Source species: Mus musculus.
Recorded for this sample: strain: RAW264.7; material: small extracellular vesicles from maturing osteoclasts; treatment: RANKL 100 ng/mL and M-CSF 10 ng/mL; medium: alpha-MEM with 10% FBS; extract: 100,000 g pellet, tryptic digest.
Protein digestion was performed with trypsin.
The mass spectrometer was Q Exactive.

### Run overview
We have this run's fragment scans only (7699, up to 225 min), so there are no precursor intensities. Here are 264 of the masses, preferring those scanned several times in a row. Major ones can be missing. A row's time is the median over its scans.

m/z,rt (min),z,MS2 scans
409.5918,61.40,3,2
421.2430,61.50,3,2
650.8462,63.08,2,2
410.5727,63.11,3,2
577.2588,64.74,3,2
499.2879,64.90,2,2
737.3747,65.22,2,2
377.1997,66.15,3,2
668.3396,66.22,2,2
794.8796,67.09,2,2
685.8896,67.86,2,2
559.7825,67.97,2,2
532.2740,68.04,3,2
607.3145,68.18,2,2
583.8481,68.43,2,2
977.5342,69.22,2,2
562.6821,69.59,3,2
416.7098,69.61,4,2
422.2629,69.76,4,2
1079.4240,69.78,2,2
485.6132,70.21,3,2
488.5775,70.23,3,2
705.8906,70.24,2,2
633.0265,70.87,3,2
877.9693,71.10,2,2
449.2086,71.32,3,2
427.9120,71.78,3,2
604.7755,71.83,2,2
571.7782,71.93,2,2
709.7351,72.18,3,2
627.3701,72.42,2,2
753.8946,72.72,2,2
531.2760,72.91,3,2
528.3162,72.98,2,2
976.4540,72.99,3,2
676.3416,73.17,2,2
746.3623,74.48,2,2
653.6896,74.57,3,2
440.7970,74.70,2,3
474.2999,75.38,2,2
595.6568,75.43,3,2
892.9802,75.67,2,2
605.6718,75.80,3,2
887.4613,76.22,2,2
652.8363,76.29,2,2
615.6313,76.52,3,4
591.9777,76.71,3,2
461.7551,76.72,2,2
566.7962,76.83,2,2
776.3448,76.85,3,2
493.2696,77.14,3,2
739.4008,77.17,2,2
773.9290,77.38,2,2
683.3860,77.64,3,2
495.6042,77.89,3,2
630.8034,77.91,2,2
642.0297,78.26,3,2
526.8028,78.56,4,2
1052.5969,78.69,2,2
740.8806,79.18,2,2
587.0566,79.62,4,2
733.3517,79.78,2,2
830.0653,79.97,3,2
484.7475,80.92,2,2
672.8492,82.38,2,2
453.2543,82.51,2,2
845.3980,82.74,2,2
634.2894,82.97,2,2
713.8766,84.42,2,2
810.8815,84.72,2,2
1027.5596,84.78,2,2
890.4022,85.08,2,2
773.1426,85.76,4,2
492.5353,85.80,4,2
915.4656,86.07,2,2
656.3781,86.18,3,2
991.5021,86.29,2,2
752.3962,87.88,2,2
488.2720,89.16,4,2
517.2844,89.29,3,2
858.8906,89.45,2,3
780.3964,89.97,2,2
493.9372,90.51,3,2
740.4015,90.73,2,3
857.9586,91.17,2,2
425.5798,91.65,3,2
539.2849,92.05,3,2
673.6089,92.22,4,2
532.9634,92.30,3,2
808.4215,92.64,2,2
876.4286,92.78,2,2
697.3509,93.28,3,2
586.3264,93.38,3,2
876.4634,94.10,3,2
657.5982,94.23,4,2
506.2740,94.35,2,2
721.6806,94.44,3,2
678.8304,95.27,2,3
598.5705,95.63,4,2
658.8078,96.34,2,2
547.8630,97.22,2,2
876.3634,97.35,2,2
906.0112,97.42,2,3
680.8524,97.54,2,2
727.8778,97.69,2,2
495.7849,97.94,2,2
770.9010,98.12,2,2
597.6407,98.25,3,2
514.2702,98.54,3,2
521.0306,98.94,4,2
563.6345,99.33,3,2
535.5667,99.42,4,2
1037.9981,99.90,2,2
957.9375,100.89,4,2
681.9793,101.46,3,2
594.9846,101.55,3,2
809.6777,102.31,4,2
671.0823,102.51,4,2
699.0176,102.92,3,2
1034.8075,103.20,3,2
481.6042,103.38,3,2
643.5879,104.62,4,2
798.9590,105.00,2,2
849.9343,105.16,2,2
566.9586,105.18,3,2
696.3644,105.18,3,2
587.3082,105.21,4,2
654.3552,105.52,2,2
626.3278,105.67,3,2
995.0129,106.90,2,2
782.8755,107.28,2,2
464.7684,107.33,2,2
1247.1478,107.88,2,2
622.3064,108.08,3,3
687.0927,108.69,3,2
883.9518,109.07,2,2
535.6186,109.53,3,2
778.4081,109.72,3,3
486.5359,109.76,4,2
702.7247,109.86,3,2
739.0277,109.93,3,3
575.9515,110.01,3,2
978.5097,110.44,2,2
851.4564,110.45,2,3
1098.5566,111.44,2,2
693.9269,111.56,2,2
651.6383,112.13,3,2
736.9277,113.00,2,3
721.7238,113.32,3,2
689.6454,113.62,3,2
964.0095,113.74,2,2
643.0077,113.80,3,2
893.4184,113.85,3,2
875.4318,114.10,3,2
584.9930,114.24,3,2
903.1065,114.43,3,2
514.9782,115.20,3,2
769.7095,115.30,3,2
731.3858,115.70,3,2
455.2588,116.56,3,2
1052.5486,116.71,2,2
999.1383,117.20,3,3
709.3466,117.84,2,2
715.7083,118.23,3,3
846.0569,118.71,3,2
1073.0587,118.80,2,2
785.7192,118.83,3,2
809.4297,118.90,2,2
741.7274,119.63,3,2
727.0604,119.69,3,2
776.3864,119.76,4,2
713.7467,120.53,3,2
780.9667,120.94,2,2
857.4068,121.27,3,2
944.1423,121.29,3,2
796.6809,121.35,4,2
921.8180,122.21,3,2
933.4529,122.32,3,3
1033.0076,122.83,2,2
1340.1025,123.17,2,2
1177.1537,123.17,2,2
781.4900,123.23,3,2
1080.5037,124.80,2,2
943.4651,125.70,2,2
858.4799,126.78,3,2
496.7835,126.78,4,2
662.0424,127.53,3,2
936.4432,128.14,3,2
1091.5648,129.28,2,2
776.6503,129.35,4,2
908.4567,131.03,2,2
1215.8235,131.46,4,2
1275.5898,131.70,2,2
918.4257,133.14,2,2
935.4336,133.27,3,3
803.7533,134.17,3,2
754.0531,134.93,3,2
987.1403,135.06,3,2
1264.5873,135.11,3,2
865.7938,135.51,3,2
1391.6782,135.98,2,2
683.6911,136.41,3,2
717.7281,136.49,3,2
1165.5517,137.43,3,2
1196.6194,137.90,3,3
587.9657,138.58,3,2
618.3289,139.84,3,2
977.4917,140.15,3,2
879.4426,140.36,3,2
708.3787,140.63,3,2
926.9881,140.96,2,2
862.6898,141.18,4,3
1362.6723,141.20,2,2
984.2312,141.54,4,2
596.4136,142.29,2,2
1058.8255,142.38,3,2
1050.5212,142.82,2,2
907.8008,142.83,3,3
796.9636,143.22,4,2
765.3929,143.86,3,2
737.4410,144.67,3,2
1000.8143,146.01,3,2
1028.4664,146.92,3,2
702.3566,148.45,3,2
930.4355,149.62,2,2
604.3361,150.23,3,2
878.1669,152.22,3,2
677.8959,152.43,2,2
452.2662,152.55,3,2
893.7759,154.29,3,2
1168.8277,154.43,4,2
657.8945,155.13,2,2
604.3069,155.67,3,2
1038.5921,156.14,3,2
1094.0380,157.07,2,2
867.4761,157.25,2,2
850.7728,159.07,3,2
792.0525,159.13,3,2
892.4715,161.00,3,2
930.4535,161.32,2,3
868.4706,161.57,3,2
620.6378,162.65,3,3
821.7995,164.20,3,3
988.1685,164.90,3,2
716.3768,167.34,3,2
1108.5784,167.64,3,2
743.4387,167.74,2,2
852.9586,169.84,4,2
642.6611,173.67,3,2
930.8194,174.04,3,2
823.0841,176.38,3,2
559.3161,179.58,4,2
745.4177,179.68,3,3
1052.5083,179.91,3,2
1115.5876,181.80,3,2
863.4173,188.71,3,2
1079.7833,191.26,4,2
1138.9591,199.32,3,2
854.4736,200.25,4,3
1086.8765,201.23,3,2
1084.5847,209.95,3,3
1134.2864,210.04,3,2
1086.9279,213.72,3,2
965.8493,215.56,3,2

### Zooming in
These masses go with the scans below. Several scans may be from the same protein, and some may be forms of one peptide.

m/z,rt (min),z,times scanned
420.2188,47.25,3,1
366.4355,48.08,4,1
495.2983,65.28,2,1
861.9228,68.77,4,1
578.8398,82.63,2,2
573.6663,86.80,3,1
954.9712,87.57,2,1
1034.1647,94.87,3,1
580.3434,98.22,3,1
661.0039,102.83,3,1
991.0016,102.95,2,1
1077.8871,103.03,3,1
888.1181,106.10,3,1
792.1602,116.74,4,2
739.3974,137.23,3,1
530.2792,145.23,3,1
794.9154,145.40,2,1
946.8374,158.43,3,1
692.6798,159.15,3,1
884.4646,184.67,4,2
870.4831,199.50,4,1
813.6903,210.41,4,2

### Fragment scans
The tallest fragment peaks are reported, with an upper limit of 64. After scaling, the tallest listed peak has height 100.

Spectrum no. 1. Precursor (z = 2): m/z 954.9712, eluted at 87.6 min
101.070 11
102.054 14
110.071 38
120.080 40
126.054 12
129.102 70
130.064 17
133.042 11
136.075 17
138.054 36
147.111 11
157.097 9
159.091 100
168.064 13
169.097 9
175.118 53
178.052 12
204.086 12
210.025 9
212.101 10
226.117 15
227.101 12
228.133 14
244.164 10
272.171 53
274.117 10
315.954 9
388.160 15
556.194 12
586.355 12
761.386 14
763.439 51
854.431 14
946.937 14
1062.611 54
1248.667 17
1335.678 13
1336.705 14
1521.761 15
Candidate: NSWGESWGNKGYALLAR
Match confidence: 90%
Marked peaks: 102.054 -> E immonium; 136.075 -> Y immonium; 159.091 -> W immonium; 175.118 -> y1; 274.117 -> internal SW; 388.160 -> b3; 761.386 -> y14(2+); 763.439 -> y7; 854.431 -> y15(2+); 1062.611 -> y10; 1248.667 -> y11; 1521.761 -> y14

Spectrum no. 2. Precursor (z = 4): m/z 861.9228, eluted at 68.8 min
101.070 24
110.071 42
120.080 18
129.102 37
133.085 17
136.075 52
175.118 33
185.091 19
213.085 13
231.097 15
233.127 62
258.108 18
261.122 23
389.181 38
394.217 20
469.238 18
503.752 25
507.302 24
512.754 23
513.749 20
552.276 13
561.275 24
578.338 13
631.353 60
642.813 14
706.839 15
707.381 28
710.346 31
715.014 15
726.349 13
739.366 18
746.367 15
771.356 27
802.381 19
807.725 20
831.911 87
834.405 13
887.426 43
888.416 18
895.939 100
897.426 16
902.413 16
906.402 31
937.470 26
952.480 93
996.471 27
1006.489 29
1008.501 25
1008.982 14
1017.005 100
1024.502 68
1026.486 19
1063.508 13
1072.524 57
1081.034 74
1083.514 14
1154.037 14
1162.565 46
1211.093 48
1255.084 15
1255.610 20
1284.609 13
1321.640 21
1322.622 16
Candidate: KQHIAETESPYQELQGQRPEVYSDLNTQR
Match confidence: 99%
Marked peaks: 101.070 -> Q immonium; 110.071 -> H immonium; 120.080 -> b2-18(2+); 136.075 -> Y immonium; 175.118 -> y1; 185.091 -> internal SP; 213.085 -> internal ET-18; 231.097 -> internal ET; 233.127 -> internal PY-28; 258.108 -> internal QE; 261.122 -> internal PY; 389.181 -> internal PYQ; 394.217 -> b3; 469.238 -> b8(2+); 503.752 -> b9-18(2+); 507.302 -> b4; 512.754 -> b9(2+); 552.276 -> b14(3+); 561.275 -> b10(2+); 578.338 -> b5; 631.353 -> y5; 642.813 -> b11(2+); 706.839 -> b12(2+); 707.381 -> b6; 739.366 -> y12(2+); 746.367 -> y6; 771.356 -> b13(2+); 807.725 -> y20(3+); 831.911 -> y14(2+); 887.426 -> y15-17(2+); 895.939 -> y15(2+); 937.470 -> b8; 952.480 -> y16(2+); 996.471 -> y8; 1006.489 -> b9-18; 1008.501 -> y17-17(2+); 1017.005 -> y17(2+); 1024.502 -> b9; 1063.508 -> y27(3+); 1072.524 -> y18-17(2+); 1081.034 -> y18(2+); 1154.037 -> y19-17(2+); 1162.565 -> y19(2+); 1211.093 -> y20(2+); 1284.609 -> b11; 1321.640 -> y11

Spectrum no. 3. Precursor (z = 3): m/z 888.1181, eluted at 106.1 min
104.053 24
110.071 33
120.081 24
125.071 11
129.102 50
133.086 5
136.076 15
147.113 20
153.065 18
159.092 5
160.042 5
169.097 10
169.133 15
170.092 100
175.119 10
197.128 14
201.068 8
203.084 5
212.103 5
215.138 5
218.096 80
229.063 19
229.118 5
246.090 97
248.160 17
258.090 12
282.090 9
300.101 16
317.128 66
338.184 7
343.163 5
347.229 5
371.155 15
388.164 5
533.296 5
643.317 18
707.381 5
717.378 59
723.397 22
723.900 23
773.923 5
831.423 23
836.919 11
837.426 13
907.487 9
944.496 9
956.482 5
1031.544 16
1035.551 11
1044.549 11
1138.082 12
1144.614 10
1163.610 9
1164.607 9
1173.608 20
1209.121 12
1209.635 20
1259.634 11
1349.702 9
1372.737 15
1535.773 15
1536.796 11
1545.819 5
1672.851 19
Candidate: NMAASTTITVHYLDLSLNPSGEVTK
Match confidence: 99%
Marked peaks: 104.053 -> M immonium; 110.071 -> H immonium; 129.102 -> y1-18; 136.076 -> Y immonium; 147.113 -> y1; 197.128 -> internal TI-18; 203.084 -> internal MA; 212.103 -> internal NP; 215.138 -> internal TI; 218.096 -> a2; 229.063 -> b2-17; 229.118 -> internal LD; 246.090 -> b2; 248.160 -> y2; 300.101 -> b3-17; 317.128 -> b3; 338.184 -> internal TVH; 347.229 -> y3; 371.155 -> internal PSGE; 388.164 -> b4; 533.296 -> y5; 717.378 -> y7; 831.423 -> y8; 836.919 -> y15(2+); 837.426 -> y15(2+) M+1; 944.496 -> y9; 1031.544 -> y10; 1035.551 -> y19-17(2+); 1138.082 -> y21(2+); 1144.614 -> y11; 1164.607 -> y22-18(2+); 1173.608 -> y22(2+); 1209.121 -> y23(2+); 1259.634 -> y12; 1372.737 -> y13; 1535.773 -> y14; 1672.851 -> y15

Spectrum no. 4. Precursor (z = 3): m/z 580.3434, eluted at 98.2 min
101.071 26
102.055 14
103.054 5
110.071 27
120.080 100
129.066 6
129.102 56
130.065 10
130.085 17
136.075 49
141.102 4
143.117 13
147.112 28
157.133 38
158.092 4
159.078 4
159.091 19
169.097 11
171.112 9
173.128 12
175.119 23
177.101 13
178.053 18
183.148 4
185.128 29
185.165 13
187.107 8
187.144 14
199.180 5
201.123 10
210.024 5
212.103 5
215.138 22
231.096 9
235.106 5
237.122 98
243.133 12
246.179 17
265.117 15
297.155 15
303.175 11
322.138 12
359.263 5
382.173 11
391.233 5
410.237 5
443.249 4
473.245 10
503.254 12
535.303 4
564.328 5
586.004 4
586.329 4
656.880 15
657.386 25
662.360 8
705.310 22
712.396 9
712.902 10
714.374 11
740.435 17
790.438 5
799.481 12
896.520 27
Candidate: IAIEPAQLLKGDIMVK
Match confidence: 90%
Marked peaks: 101.071 -> Q immonium; 102.055 -> E immonium; 129.102 -> y1-18; 130.085 -> y1-17; 147.112 -> y1; 157.133 -> a2; 185.128 -> b2; 246.179 -> y2; 303.175 -> y5(2+); 564.328 -> y10-17(2+); 656.880 -> y12(2+); 662.360 -> y6; 712.396 -> y13-18(2+); 712.902 -> y13-17(2+); 790.438 -> y7

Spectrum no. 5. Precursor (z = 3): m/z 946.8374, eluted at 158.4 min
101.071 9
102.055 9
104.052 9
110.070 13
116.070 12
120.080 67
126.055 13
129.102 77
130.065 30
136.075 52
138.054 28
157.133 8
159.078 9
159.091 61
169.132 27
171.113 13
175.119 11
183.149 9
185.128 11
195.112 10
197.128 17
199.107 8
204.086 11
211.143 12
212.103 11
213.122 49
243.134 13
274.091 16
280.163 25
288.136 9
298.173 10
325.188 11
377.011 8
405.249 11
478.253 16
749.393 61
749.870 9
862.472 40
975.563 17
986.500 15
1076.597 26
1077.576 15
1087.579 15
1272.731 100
Candidate: GTGKWTAISALEYGMPVTLIGEAVFAR
Match confidence: 90%
Marked peaks: 102.055 -> E immonium; 104.052 -> M immonium; 120.080 -> F immonium; 136.075 -> Y immonium; 157.133 -> internal AI-28; 159.078 -> b2; 159.091 -> W immonium; 169.132 -> internal PV-28; 171.113 -> internal IG; 175.119 -> y1; 185.128 -> internal AI; 197.128 -> internal PV; 243.134 -> internal LE; 288.136 -> internal WT; 478.253 -> b10-18(2+); 749.393 -> y7; 862.472 -> y8; 975.563 -> y9; 1076.597 -> y10; 1272.731 -> y12

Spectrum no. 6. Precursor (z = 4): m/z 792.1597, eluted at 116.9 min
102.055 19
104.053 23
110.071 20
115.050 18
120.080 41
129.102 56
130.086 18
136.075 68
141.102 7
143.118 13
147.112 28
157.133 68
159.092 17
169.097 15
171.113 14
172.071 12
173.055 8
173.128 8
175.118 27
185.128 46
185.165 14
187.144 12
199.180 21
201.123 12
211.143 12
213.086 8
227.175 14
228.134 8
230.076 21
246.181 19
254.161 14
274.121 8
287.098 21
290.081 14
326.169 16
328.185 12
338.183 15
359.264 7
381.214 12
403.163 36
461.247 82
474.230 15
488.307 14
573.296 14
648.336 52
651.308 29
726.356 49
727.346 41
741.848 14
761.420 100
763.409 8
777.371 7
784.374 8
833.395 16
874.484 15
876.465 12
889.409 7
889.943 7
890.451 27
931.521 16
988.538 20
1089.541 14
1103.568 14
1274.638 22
Candidate: AIMGSGKEDYTGKDVLILGGGDGGILC[Carbamidomethyl]EIVK
Match confidence: 99%
Marked peaks: 102.055 -> E immonium; 104.053 -> M immonium; 115.050 -> internal GG; 129.102 -> y1-18; 130.086 -> y1-17; 136.075 -> Y immonium; 143.118 -> internal LG-28; 147.112 -> y1; 157.133 -> a2; 171.113 -> internal LG; 172.071 -> internal GGG; 173.055 -> internal GD; 185.128 -> b2; 199.180 -> internal LI-28; 227.175 -> internal LI; 228.134 -> internal LGG; 230.076 -> internal GGD; 246.181 -> y2; 274.121 -> internal LC[Carbamidomethyl]; 287.098 -> internal GGGD; 290.081 -> internal C[Carbamidomethyl]E; 328.185 -> internal DVL; 359.264 -> y3; 381.214 -> y6(2+); 403.163 -> internal LC[Carbamidomethyl]E; 488.307 -> y4; 648.336 -> y5; 761.420 -> y6; 833.395 -> b16(2+); 889.409 -> b9; 889.943 -> b17(2+); 931.521 -> y8; 988.538 -> y9; 1089.541 -> b22(2+); 1103.568 -> y10; 1274.638 -> y13

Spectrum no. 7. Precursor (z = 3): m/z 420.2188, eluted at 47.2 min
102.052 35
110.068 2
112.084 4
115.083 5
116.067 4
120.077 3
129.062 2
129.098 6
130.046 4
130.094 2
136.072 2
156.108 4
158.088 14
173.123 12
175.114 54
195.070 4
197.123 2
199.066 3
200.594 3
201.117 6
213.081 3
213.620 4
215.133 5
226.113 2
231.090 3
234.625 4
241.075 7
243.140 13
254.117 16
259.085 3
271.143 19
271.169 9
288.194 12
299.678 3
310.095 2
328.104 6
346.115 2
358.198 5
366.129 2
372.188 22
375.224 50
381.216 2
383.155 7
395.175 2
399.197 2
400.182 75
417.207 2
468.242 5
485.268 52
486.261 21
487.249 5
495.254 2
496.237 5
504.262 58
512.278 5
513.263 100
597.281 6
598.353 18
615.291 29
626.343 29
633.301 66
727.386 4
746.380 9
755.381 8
Candidate: no confident match

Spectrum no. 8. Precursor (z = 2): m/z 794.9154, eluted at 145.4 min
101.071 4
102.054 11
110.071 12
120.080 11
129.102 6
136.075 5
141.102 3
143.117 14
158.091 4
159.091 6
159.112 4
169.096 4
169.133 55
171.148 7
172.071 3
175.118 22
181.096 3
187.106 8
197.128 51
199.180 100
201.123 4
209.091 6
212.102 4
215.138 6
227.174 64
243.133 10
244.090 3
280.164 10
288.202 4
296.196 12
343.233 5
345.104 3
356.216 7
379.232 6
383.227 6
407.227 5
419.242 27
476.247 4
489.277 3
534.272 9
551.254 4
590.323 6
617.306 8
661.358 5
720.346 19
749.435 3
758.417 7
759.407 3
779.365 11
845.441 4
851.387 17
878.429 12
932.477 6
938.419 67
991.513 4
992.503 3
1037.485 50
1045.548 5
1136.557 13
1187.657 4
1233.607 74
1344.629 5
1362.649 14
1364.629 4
Candidate: LLEPVVSMWDMLR
Match confidence: 99%
Marked peaks: 102.054 -> E immonium; 158.091 -> y1-17; 159.091 -> W immonium; 159.112 -> internal VS-28; 169.096 -> internal VS-18; 169.133 -> internal PV-28; 175.118 -> y1; 187.106 -> internal VS; 197.128 -> internal PV; 199.180 -> a2; 215.138 -> internal LE-28; 227.174 -> b2; 243.133 -> internal LE; 288.202 -> y2; 296.196 -> internal PVV; 356.216 -> b3; 383.227 -> internal PVVS; 419.242 -> y3; 534.272 -> y4; 617.306 -> y10(2+); 720.346 -> y5; 851.387 -> y6; 938.419 -> y7; 1037.485 -> y8; 1136.557 -> y9; 1233.607 -> y10; 1344.629 -> y11-18; 1362.649 -> y11

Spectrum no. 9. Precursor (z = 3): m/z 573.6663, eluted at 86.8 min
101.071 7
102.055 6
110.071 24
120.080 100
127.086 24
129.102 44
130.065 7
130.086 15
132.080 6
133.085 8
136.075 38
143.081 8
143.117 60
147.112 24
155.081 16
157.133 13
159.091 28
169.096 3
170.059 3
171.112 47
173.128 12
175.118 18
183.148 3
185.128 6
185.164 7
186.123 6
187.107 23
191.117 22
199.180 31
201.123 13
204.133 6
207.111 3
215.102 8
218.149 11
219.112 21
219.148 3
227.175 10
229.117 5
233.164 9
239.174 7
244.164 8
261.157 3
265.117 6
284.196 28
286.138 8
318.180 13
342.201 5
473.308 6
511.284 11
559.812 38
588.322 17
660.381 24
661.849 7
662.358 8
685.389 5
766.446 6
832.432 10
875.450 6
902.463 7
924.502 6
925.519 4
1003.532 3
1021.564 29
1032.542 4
Candidate: GILLFGPPGTGKSYLAK
Match confidence: 99%
Marked peaks: 120.080 -> F immonium; 127.086 -> internal GP-28; 129.102 -> y1-18; 130.086 -> y1-17; 136.075 -> Y immonium; 143.117 -> a2; 147.112 -> y1; 155.081 -> internal GP; 157.133 -> internal LA-28; 171.112 -> b2; 185.128 -> internal LA; 186.123 -> internal GK; 199.180 -> internal IL-28; 201.123 -> y2-17; 218.149 -> y2; 227.175 -> internal IL; 233.164 -> internal LF-28; 261.157 -> internal LF; 284.196 -> b3; 318.180 -> internal LFG; 511.284 -> y10(2+); 559.812 -> y11(2+); 588.322 -> y12(2+); 766.446 -> y7; 1021.564 -> y10

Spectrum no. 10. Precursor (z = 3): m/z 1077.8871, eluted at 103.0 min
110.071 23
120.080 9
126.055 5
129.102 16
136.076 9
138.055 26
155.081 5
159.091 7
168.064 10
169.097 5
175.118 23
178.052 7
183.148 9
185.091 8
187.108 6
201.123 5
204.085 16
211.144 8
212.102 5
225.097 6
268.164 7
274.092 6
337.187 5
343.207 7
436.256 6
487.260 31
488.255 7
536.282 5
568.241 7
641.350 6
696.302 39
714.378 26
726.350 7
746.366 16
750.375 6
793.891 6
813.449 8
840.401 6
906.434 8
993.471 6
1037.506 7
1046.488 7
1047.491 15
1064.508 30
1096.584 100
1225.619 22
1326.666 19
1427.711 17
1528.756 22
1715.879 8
Candidate: SHSQQQPLSAPLGSVSVTTTEPWVQVGSPAR
Match confidence: 99%
Marked peaks: 110.071 -> H immonium; 159.091 -> W immonium; 169.097 -> internal AP; 175.118 -> y1; 183.148 -> internal PL-28; 185.091 -> internal SP; 187.108 -> internal SV; 201.123 -> internal LS; 211.144 -> internal PL; 225.097 -> b2; 268.164 -> internal PLG; 343.207 -> y3; 487.260 -> y5; 568.241 -> b5; 696.302 -> b6; 714.378 -> y7; 750.375 -> b15-18(2+); 793.891 -> b16-18(2+); 813.449 -> y8; 906.434 -> b8; 993.471 -> b9; 1046.488 -> b10-18; 1047.491 -> b10-17; 1064.508 -> b10; 1096.584 -> y10; 1225.619 -> y11; 1326.666 -> y12; 1427.711 -> y13; 1528.756 -> y14

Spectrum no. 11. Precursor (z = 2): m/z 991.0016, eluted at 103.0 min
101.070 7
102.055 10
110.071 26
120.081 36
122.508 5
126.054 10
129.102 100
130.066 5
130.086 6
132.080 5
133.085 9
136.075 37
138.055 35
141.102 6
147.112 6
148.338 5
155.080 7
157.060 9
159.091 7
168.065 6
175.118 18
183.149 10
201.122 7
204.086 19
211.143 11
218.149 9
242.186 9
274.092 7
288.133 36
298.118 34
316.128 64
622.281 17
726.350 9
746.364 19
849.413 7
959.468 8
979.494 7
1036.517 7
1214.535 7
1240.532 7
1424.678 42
Candidate: EWIKPIMFSGGIGSMEAK
Match confidence: 90%
Marked peaks: 102.055 -> a1; 120.081 -> F immonium; 129.102 -> y1-18; 130.086 -> y1-17; 147.112 -> y1; 159.091 -> W immonium; 183.149 -> internal PI-28; 201.122 -> y2-17; 211.143 -> internal PI; 218.149 -> y2; 242.186 -> internal IK; 288.133 -> a2; 298.118 -> b2-18; 316.128 -> b2; 622.281 -> y6; 849.413 -> y9; 1214.535 -> y12; 1424.678 -> y14

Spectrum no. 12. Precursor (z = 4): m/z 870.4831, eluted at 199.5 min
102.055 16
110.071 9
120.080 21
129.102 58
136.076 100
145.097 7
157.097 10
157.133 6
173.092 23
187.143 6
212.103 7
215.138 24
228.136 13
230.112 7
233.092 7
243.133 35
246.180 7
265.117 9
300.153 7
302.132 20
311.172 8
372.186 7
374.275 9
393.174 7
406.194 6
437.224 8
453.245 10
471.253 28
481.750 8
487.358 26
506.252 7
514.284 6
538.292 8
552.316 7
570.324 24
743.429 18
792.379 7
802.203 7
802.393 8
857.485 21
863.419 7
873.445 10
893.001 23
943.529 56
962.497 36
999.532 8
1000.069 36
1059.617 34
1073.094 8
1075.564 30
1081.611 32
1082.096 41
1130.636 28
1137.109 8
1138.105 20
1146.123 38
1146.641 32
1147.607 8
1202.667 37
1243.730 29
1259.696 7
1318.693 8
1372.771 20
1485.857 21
Candidate: VGATAAVYSAAILEYLTAEVLELAGNASKDLKVK
Match confidence: 99%
Marked peaks: 102.055 -> E immonium; 129.102 -> a2; 136.076 -> Y immonium; 145.097 -> internal AT-28; 157.097 -> b2; 173.092 -> internal AT; 187.143 -> internal LT-28; 212.103 -> internal GAT-18; 215.138 -> internal LT; 228.136 -> b3; 230.112 -> internal GAT; 243.133 -> internal LE; 246.180 -> y2; 300.153 -> internal AEV; 302.132 -> internal TAE; 311.172 -> b4-18; 374.275 -> y3; 393.174 -> internal YSAA; 406.194 -> internal LEY; 453.245 -> b6-18; 471.253 -> b6; 487.358 -> y4; 552.316 -> b7-18; 570.324 -> b7; 743.429 -> y14(2+); 857.485 -> y16(2+); 873.445 -> b10-18; 893.001 -> y17(2+); 943.529 -> y18(2+); 962.497 -> b11; 1000.069 -> y19(2+); 1059.617 -> y10; 1073.094 -> y20-17(2+); 1075.564 -> b12; 1081.611 -> y20(2+); 1130.636 -> y11; 1137.109 -> y21-18(2+); 1146.123 -> y21(2+); 1202.667 -> y22(2+); 1243.730 -> y12; 1372.771 -> y13; 1485.857 -> y14

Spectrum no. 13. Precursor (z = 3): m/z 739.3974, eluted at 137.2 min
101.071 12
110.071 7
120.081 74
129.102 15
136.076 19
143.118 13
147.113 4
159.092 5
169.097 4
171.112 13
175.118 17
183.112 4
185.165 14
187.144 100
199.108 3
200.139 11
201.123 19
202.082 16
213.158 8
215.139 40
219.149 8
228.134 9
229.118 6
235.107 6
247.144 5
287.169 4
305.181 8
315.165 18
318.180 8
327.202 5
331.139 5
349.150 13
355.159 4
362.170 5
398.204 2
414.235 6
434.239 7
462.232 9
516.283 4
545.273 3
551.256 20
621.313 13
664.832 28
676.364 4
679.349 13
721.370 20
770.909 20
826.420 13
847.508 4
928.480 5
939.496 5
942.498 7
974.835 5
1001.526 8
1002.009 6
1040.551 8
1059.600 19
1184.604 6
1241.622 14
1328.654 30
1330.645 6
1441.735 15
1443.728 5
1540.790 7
Candidate: TLFSNIVLSGGSTLFKGFGDR
Match confidence: 99%
Marked peaks: 120.081 -> F immonium; 175.118 -> y1; 183.112 -> internal LS-18; 185.165 -> internal IV-28; 187.144 -> a2; 200.139 -> internal NI-28; 201.123 -> internal LS; 202.082 -> internal SN; 213.158 -> internal IV; 215.139 -> b2; 228.134 -> internal NI; 235.107 -> internal FS; 315.165 -> internal SNI; 327.202 -> internal NIV; 331.139 -> internal FSN-18; 349.150 -> internal FSN; 414.235 -> internal SNIV; 462.232 -> internal LFSN; 545.273 -> b5-18; 551.256 -> y5; 621.313 -> y12(2+); 664.832 -> y13(2+); 676.364 -> b6; 679.349 -> y6; 721.370 -> y14(2+); 770.909 -> y15(2+); 826.420 -> y7; 939.496 -> y8; 1001.526 -> y19(2+); 1040.551 -> y9; 1184.604 -> y11; 1241.622 -> y12; 1328.654 -> y13; 1441.735 -> y14; 1540.790 -> y15

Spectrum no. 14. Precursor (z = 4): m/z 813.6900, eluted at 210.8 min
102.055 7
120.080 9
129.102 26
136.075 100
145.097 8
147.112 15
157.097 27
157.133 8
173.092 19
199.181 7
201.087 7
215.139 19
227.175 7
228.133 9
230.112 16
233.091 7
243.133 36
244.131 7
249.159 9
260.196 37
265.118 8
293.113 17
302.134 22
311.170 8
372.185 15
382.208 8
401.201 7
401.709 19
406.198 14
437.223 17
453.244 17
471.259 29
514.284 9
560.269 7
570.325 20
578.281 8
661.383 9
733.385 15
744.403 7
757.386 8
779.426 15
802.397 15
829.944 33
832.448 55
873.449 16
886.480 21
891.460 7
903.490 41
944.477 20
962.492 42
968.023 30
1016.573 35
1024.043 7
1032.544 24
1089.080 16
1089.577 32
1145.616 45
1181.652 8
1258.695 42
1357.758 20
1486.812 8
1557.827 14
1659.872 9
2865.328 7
Relative to scan 12, this peptide measures about 227.17 Da lighter. Recurring here: that scan's b2, b3, b6, b7 and b11. Shifted by that mass, divided by the ion's charge: that scan's y10 to 832.448 (y8 here), y12 to 1016.573 (y10 here), y13 to 1145.616 (y11 here), y14 to 1258.695 (y12 here), y17(2+) to 779.426 (y15(2+) here).
Candidate: VGATAAVYSAAILEYLTAEVLELAGNASKDLK
Match confidence: 99%
Marked peaks: 102.055 -> E immonium; 129.102 -> a2; 136.075 -> Y immonium; 145.097 -> internal AT-28; 147.112 -> y1; 157.097 -> b2; 173.092 -> internal AT; 199.181 -> internal IL-28; 201.087 -> internal AE; 215.139 -> internal LT; 227.175 -> internal IL; 228.133 -> b3; 230.112 -> internal GAT; 243.133 -> internal LE; 244.131 -> internal KD; 260.196 -> y2; 265.118 -> internal EY-28; 293.113 -> internal EY; 302.134 -> internal TAE; 311.170 -> b4-18; 382.208 -> b5-18; 401.201 -> internal TAEV; 406.198 -> internal LEY; 453.244 -> b6-18; 471.259 -> b6; 570.325 -> b7; 661.383 -> y6; 733.385 -> b8; 779.426 -> y15(2+); 802.397 -> b9-18; 829.944 -> y16(2+); 832.448 -> y8; 873.449 -> b10-18; 886.480 -> y17(2+); 891.460 -> b10; 903.490 -> y9; 944.477 -> b11-18; 962.492 -> b11; 968.023 -> y18(2+); 1016.573 -> y10; 1024.043 -> y19-17(2+); 1032.544 -> y19(2+); 1089.080 -> y20(2+); 1089.577 -> y20(2+) M+1; 1145.616 -> y11; 1258.695 -> y12; 1357.758 -> y13; 1486.812 -> y14; 1557.827 -> y15

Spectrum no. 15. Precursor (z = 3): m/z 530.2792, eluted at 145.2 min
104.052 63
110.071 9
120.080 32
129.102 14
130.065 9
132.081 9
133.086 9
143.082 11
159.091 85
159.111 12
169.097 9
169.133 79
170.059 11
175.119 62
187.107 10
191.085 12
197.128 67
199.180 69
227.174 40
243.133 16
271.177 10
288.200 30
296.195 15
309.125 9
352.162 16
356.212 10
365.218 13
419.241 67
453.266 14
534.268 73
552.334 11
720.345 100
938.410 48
Same neutral mass as scan 8, in a different charge state and at about the same time. The peaks in common include scan 8's b2, b3, y1, y2, y3, y4, y5 and y7.
Candidate: LLEPVVSMWDMLR
Match confidence: 99%
Marked peaks: 104.052 -> M immonium; 159.091 -> W immonium; 159.111 -> internal VS-28; 169.097 -> internal VS-18; 169.133 -> internal PV-28; 175.119 -> y1; 187.107 -> internal VS; 197.128 -> internal PV; 199.180 -> a2; 227.174 -> b2; 243.133 -> internal LE; 271.177 -> y2-17; 288.200 -> y2; 296.195 -> internal PVV; 352.162 -> y5-17(2+); 356.212 -> b3; 419.241 -> y3; 453.266 -> b4; 534.268 -> y4; 552.334 -> b5; 720.345 -> y5; 938.410 -> y7

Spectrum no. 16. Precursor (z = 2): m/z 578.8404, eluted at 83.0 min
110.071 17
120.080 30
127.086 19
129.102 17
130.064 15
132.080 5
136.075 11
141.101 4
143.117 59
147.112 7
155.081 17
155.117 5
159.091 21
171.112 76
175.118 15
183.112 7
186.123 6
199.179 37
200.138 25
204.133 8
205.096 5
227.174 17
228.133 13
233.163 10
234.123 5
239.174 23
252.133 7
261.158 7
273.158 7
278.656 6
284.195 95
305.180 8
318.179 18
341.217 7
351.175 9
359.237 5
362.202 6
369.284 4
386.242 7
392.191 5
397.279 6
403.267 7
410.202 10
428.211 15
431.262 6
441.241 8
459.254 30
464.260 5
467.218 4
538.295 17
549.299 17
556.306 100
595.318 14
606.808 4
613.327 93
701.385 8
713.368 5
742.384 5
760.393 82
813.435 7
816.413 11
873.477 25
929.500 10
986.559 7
Against scan 9, this peptide measures about 562.31 Da lighter. The peaks in common include that scan's b2, b3 and y1. Moved by the same mass, divided by the ion's charge: scan 9's y7 to 204.133 (y2 here), y10 to 459.254 (y5 here), y11(2+) to 278.656 (y6(2+) here).
Candidate: GILLFGPPGTGK
Match confidence: 99%
Marked peaks: 120.080 -> F immonium; 127.086 -> internal GP-28; 129.102 -> y1-18; 143.117 -> a2; 147.112 -> y1; 155.081 -> internal GP; 171.112 -> b2; 186.123 -> y2-18; 199.179 -> internal IL-28; 204.133 -> y2; 205.096 -> internal FG; 227.174 -> internal IL; 233.163 -> internal LF-28; 252.133 -> internal GPP; 261.158 -> internal LF; 278.656 -> y6(2+); 284.195 -> b3; 305.180 -> y3; 318.179 -> internal LFG; 362.202 -> y4; 369.284 -> a4; 397.279 -> b4; 410.202 -> internal PPGTG; 431.262 -> internal LLFG; 441.241 -> y5-18; 459.254 -> y5; 538.295 -> y6-18; 556.306 -> y6; 595.318 -> y7-18; 613.327 -> y7; 742.384 -> y8-18; 760.393 -> y8; 873.477 -> y9; 986.559 -> y10

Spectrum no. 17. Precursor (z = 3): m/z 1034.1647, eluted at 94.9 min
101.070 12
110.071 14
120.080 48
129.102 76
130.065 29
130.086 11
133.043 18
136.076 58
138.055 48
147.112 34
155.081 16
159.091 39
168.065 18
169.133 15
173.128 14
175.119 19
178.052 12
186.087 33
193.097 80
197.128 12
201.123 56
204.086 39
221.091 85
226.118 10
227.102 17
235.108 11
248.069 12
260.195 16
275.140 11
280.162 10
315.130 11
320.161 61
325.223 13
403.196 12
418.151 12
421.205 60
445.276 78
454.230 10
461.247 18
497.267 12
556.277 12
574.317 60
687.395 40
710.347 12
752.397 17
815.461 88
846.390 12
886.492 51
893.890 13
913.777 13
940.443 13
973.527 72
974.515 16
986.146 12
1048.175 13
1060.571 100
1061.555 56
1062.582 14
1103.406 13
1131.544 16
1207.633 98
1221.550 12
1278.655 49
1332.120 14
Candidate: GYVTPVKNQGQC[Carbamidomethyl]GSC[Carbamidomethyl]WAFSSAGALEGQLK
Match confidence: 90%
Marked peaks: 101.070 -> Q immonium; 120.080 -> F immonium; 129.102 -> y1-18; 130.086 -> y1-17; 133.043 -> C(cam) immonium; 136.076 -> Y immonium; 147.112 -> y1; 159.091 -> W immonium; 169.133 -> internal PV-28; 173.128 -> internal VT-28; 186.087 -> internal QG; 193.097 -> a2; 197.128 -> internal PV; 201.123 -> internal VT; 221.091 -> b2; 235.108 -> internal FS; 248.069 -> internal SC[Carbamidomethyl]; 260.195 -> y2; 315.130 -> internal EGQ; 320.161 -> b3; 325.223 -> internal PVK; 403.196 -> b4-18; 418.151 -> internal C[Carbamidomethyl]WA; 421.205 -> b4; 445.276 -> y4; 574.317 -> y5; 687.395 -> y6; 815.461 -> y8; 886.492 -> y9; 973.527 -> y10; 1060.571 -> y11; 1207.633 -> y12; 1278.655 -> y13; 1332.120 -> y25-17(2+)

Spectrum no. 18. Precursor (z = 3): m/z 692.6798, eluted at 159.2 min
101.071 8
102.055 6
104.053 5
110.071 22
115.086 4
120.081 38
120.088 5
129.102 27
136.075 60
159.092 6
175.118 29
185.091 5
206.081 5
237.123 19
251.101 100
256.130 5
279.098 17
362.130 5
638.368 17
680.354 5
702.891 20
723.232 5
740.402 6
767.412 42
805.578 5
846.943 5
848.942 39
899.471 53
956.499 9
Candidate: DYTYEELLNRVFNIMR
Match confidence: 90%
Marked peaks: 102.055 -> E immonium; 104.053 -> M immonium; 120.081 -> F immonium; 136.075 -> Y immonium; 175.118 -> y1; 251.101 -> a2; 279.098 -> b2; 362.130 -> b3-18; 638.368 -> y10(2+); 680.354 -> y5; 702.891 -> y11(2+); 767.412 -> y12(2+); 848.942 -> y13(2+); 899.471 -> y14(2+)

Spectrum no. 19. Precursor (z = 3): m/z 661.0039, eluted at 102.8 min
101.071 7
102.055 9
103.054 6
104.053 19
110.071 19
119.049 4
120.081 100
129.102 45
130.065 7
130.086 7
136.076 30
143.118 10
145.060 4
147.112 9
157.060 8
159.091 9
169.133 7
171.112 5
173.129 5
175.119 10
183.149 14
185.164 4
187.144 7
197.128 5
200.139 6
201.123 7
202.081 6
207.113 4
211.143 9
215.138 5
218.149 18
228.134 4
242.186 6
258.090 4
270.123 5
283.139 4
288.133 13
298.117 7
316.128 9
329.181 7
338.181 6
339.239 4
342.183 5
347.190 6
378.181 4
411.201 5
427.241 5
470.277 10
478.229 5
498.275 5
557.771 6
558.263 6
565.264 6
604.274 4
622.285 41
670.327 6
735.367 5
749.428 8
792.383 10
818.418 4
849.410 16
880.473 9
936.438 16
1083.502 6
Same neutral mass as scan 11, at another charge and at about the same time. Recurring here: that scan's b2, y1, y2, y6 and y9.
Candidate: EWIKPIMFSGGIGSMEAK
Match confidence: 99%
Marked peaks: 102.055 -> a1; 104.053 -> M immonium; 120.081 -> F immonium; 129.102 -> y1-18; 130.086 -> y1-17; 143.118 -> internal GI-28; 145.060 -> internal SG; 147.112 -> y1; 159.091 -> W immonium; 171.112 -> internal GI; 183.149 -> internal PI-28; 200.139 -> y2-18; 201.123 -> y2-17; 202.081 -> internal SGG; 211.143 -> internal PI; 218.149 -> y2; 228.134 -> internal GGI; 242.186 -> internal IK; 283.139 -> y5(2+); 288.133 -> a2; 298.117 -> b2-18; 316.128 -> b2; 329.181 -> y3-18; 339.239 -> internal IKP; 342.183 -> internal PIM; 347.190 -> y3; 411.201 -> b3-18; 470.277 -> internal KPIM; 478.229 -> y4; 565.264 -> y5; 604.274 -> y6-18; 622.285 -> y6; 735.367 -> y7; 749.428 -> b6-18; 792.383 -> y8; 849.410 -> y9; 880.473 -> b7-18; 936.438 -> y10; 1083.502 -> y11

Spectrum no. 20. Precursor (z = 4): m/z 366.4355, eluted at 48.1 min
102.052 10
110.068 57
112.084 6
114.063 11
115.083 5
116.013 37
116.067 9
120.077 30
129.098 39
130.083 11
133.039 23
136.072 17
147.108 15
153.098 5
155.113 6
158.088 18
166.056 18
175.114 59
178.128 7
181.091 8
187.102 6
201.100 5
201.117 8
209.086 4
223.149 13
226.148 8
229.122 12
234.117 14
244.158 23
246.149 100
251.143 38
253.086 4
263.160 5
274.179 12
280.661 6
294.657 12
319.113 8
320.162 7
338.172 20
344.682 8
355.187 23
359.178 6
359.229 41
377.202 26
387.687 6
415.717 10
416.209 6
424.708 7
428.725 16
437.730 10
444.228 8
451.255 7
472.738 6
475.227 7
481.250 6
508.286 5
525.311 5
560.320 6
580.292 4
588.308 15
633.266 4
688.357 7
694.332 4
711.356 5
Candidate: not identified

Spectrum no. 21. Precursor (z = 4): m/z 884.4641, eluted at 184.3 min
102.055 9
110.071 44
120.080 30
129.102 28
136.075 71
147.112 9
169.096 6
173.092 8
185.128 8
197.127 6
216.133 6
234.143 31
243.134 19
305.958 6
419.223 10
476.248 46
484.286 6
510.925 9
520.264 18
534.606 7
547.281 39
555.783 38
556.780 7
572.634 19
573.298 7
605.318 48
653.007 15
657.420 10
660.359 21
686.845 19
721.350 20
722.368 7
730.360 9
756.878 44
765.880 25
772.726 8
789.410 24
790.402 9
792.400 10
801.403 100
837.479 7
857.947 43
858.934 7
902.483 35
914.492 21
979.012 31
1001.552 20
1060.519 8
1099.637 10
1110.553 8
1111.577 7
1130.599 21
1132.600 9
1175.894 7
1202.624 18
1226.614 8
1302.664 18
Candidate: TTSHGRVGATAAVYSAAILEYLTAEVLELAGNASK
Match confidence: 99%
Marked peaks: 102.055 -> E immonium; 110.071 -> H immonium; 129.102 -> y1-18; 136.075 -> Y immonium; 147.112 -> y1; 173.092 -> internal AT; 185.128 -> internal AI; 216.133 -> y2-18; 234.143 -> y2; 243.134 -> internal LE; 419.223 -> y4; 476.248 -> y5; 510.925 -> b16(3+); 520.264 -> b11(2+); 534.606 -> b17(3+); 547.281 -> y6; 555.783 -> b12(2+); 605.318 -> b13(2+); 653.007 -> b20(3+); 660.359 -> y7; 686.845 -> b14(2+); 721.350 -> b15-18(2+); 722.368 -> b7-17; 730.360 -> b15(2+); 756.878 -> b16-18(2+); 765.880 -> b16(2+); 789.410 -> y8; 792.400 -> b17-18(2+); 801.403 -> b17(2+); 857.947 -> b18(2+); 902.483 -> y9; 914.492 -> b19(2+); 979.012 -> b20(2+); 1001.552 -> y10; 1110.553 -> b12; 1111.577 -> y33(3+); 1130.599 -> y11

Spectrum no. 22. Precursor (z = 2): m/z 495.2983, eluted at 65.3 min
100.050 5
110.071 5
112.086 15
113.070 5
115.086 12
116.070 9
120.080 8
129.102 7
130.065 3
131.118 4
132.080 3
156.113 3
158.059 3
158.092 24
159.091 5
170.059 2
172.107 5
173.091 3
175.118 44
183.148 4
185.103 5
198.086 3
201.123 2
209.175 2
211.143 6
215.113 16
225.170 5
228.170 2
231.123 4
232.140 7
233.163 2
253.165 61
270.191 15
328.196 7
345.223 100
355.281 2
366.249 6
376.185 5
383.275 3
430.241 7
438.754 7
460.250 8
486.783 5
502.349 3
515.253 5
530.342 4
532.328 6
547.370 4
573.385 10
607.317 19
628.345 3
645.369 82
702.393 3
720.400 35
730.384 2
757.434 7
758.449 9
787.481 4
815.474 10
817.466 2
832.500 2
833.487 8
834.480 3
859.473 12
Candidate: IRIFDLGR
Match confidence: 99%
Marked peaks: 112.086 -> R-17 immonium; 120.080 -> F immonium; 158.092 -> y1-17; 175.118 -> y1; 215.113 -> y2-17; 232.140 -> y2; 253.165 -> b2-17; 270.191 -> b2; 328.196 -> y3-17; 345.223 -> y3; 355.281 -> a3; 366.249 -> b3-17; 376.185 -> internal IFD; 383.275 -> b3; 430.241 -> y7-17(2+); 438.754 -> y7(2+); 460.250 -> y4; 486.783 -> parent-17(2+); 502.349 -> a4; 530.342 -> b4; 607.317 -> y5; 628.345 -> b5-17; 645.369 -> b5; 702.393 -> y6-18; 720.400 -> y6; 758.449 -> b6; 787.481 -> a7; 815.474 -> b7; 859.473 -> y7-17

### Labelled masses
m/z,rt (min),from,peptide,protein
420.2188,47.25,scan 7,unassigned,-
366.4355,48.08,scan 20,unassigned,-
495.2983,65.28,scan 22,IRIFDLGR,Rpl10 (or a close relative)
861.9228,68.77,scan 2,KQHIAETESPYQELQGQRPEVYSDLNTQR,Tyrobp
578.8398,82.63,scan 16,GILLFGPPGTGK,Vps4b (or a close relative)
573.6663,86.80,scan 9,GILLFGPPGTGKSYLAK,Vps4b (or a close relative)
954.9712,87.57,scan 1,NSWGESWGNKGYALLAR,Ctsk
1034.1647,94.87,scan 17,GYVTPVKNQGQC[Carbamidomethyl]GSC[Carbamidomethyl]WAFSSAGALEGQLK,Ctsk
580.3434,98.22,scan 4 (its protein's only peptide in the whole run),IAIEPAQLLKGDIMVK,Tns3 (rests on one peptide)
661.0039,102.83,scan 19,EWIKPIMFSGGIGSMEAK,Pfas
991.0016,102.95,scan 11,EWIKPIMFSGGIGSMEAK,Pfas
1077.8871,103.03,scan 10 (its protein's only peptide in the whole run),SHSQQQPLSAPLGSVSVTTTEPWVQVGSPAR,Arrdc1 (rests on one peptide)
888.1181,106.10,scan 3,NMAASTTITVHYLDLSLNPSGEVTK,Alcam
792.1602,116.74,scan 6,AIMGSGKEDYTGKDVLILGGGDGGILC[Carbamidomethyl]EIVK,Sms
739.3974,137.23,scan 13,TLFSNIVLSGGSTLFKGFGDR,Actr1a (or a close relative)
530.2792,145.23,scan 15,LLEPVVSMWDMLR,Vps4b
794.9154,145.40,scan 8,LLEPVVSMWDMLR,Vps4b
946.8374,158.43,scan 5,GTGKWTAISALEYGMPVTLIGEAVFAR,Pgd
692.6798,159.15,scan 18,DYTYEELLNRVFNIMR,Eif2s2
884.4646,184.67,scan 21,TTSHGRVGATAAVYSAAILEYLTAEVLELAGNASK,H2az1 (or a close relative)
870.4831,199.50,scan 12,VGATAAVYSAAILEYLTAEVLELAGNASKDLKVK,H2az1 (or a close relative)
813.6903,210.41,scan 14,VGATAAVYSAAILEYLTAEVLELAGNASKDLK,H2az1 (or a close relative)

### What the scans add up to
- Scans 1 and 17: 2 peptides of Cathepsin K (Ctsk, P55097). These scans cover residues 125-153 and 296-312 of its 329 residues.
- Scans 8, 9, 15 and 16: 3 peptides of Vacuolar protein sorting-associated protein 4B (Vps4b, P46467). These scans cover residues 169-185 and 404-416 of its 444 residues. 2 of the peptides could also come from a close relative.
- Scans 12, 14 and 21: 3 peptides of Histone H2A.Z (H2az1, P0C0S6). These scans cover residues 41-80 of its 128 residues. Each could also come from a close relative.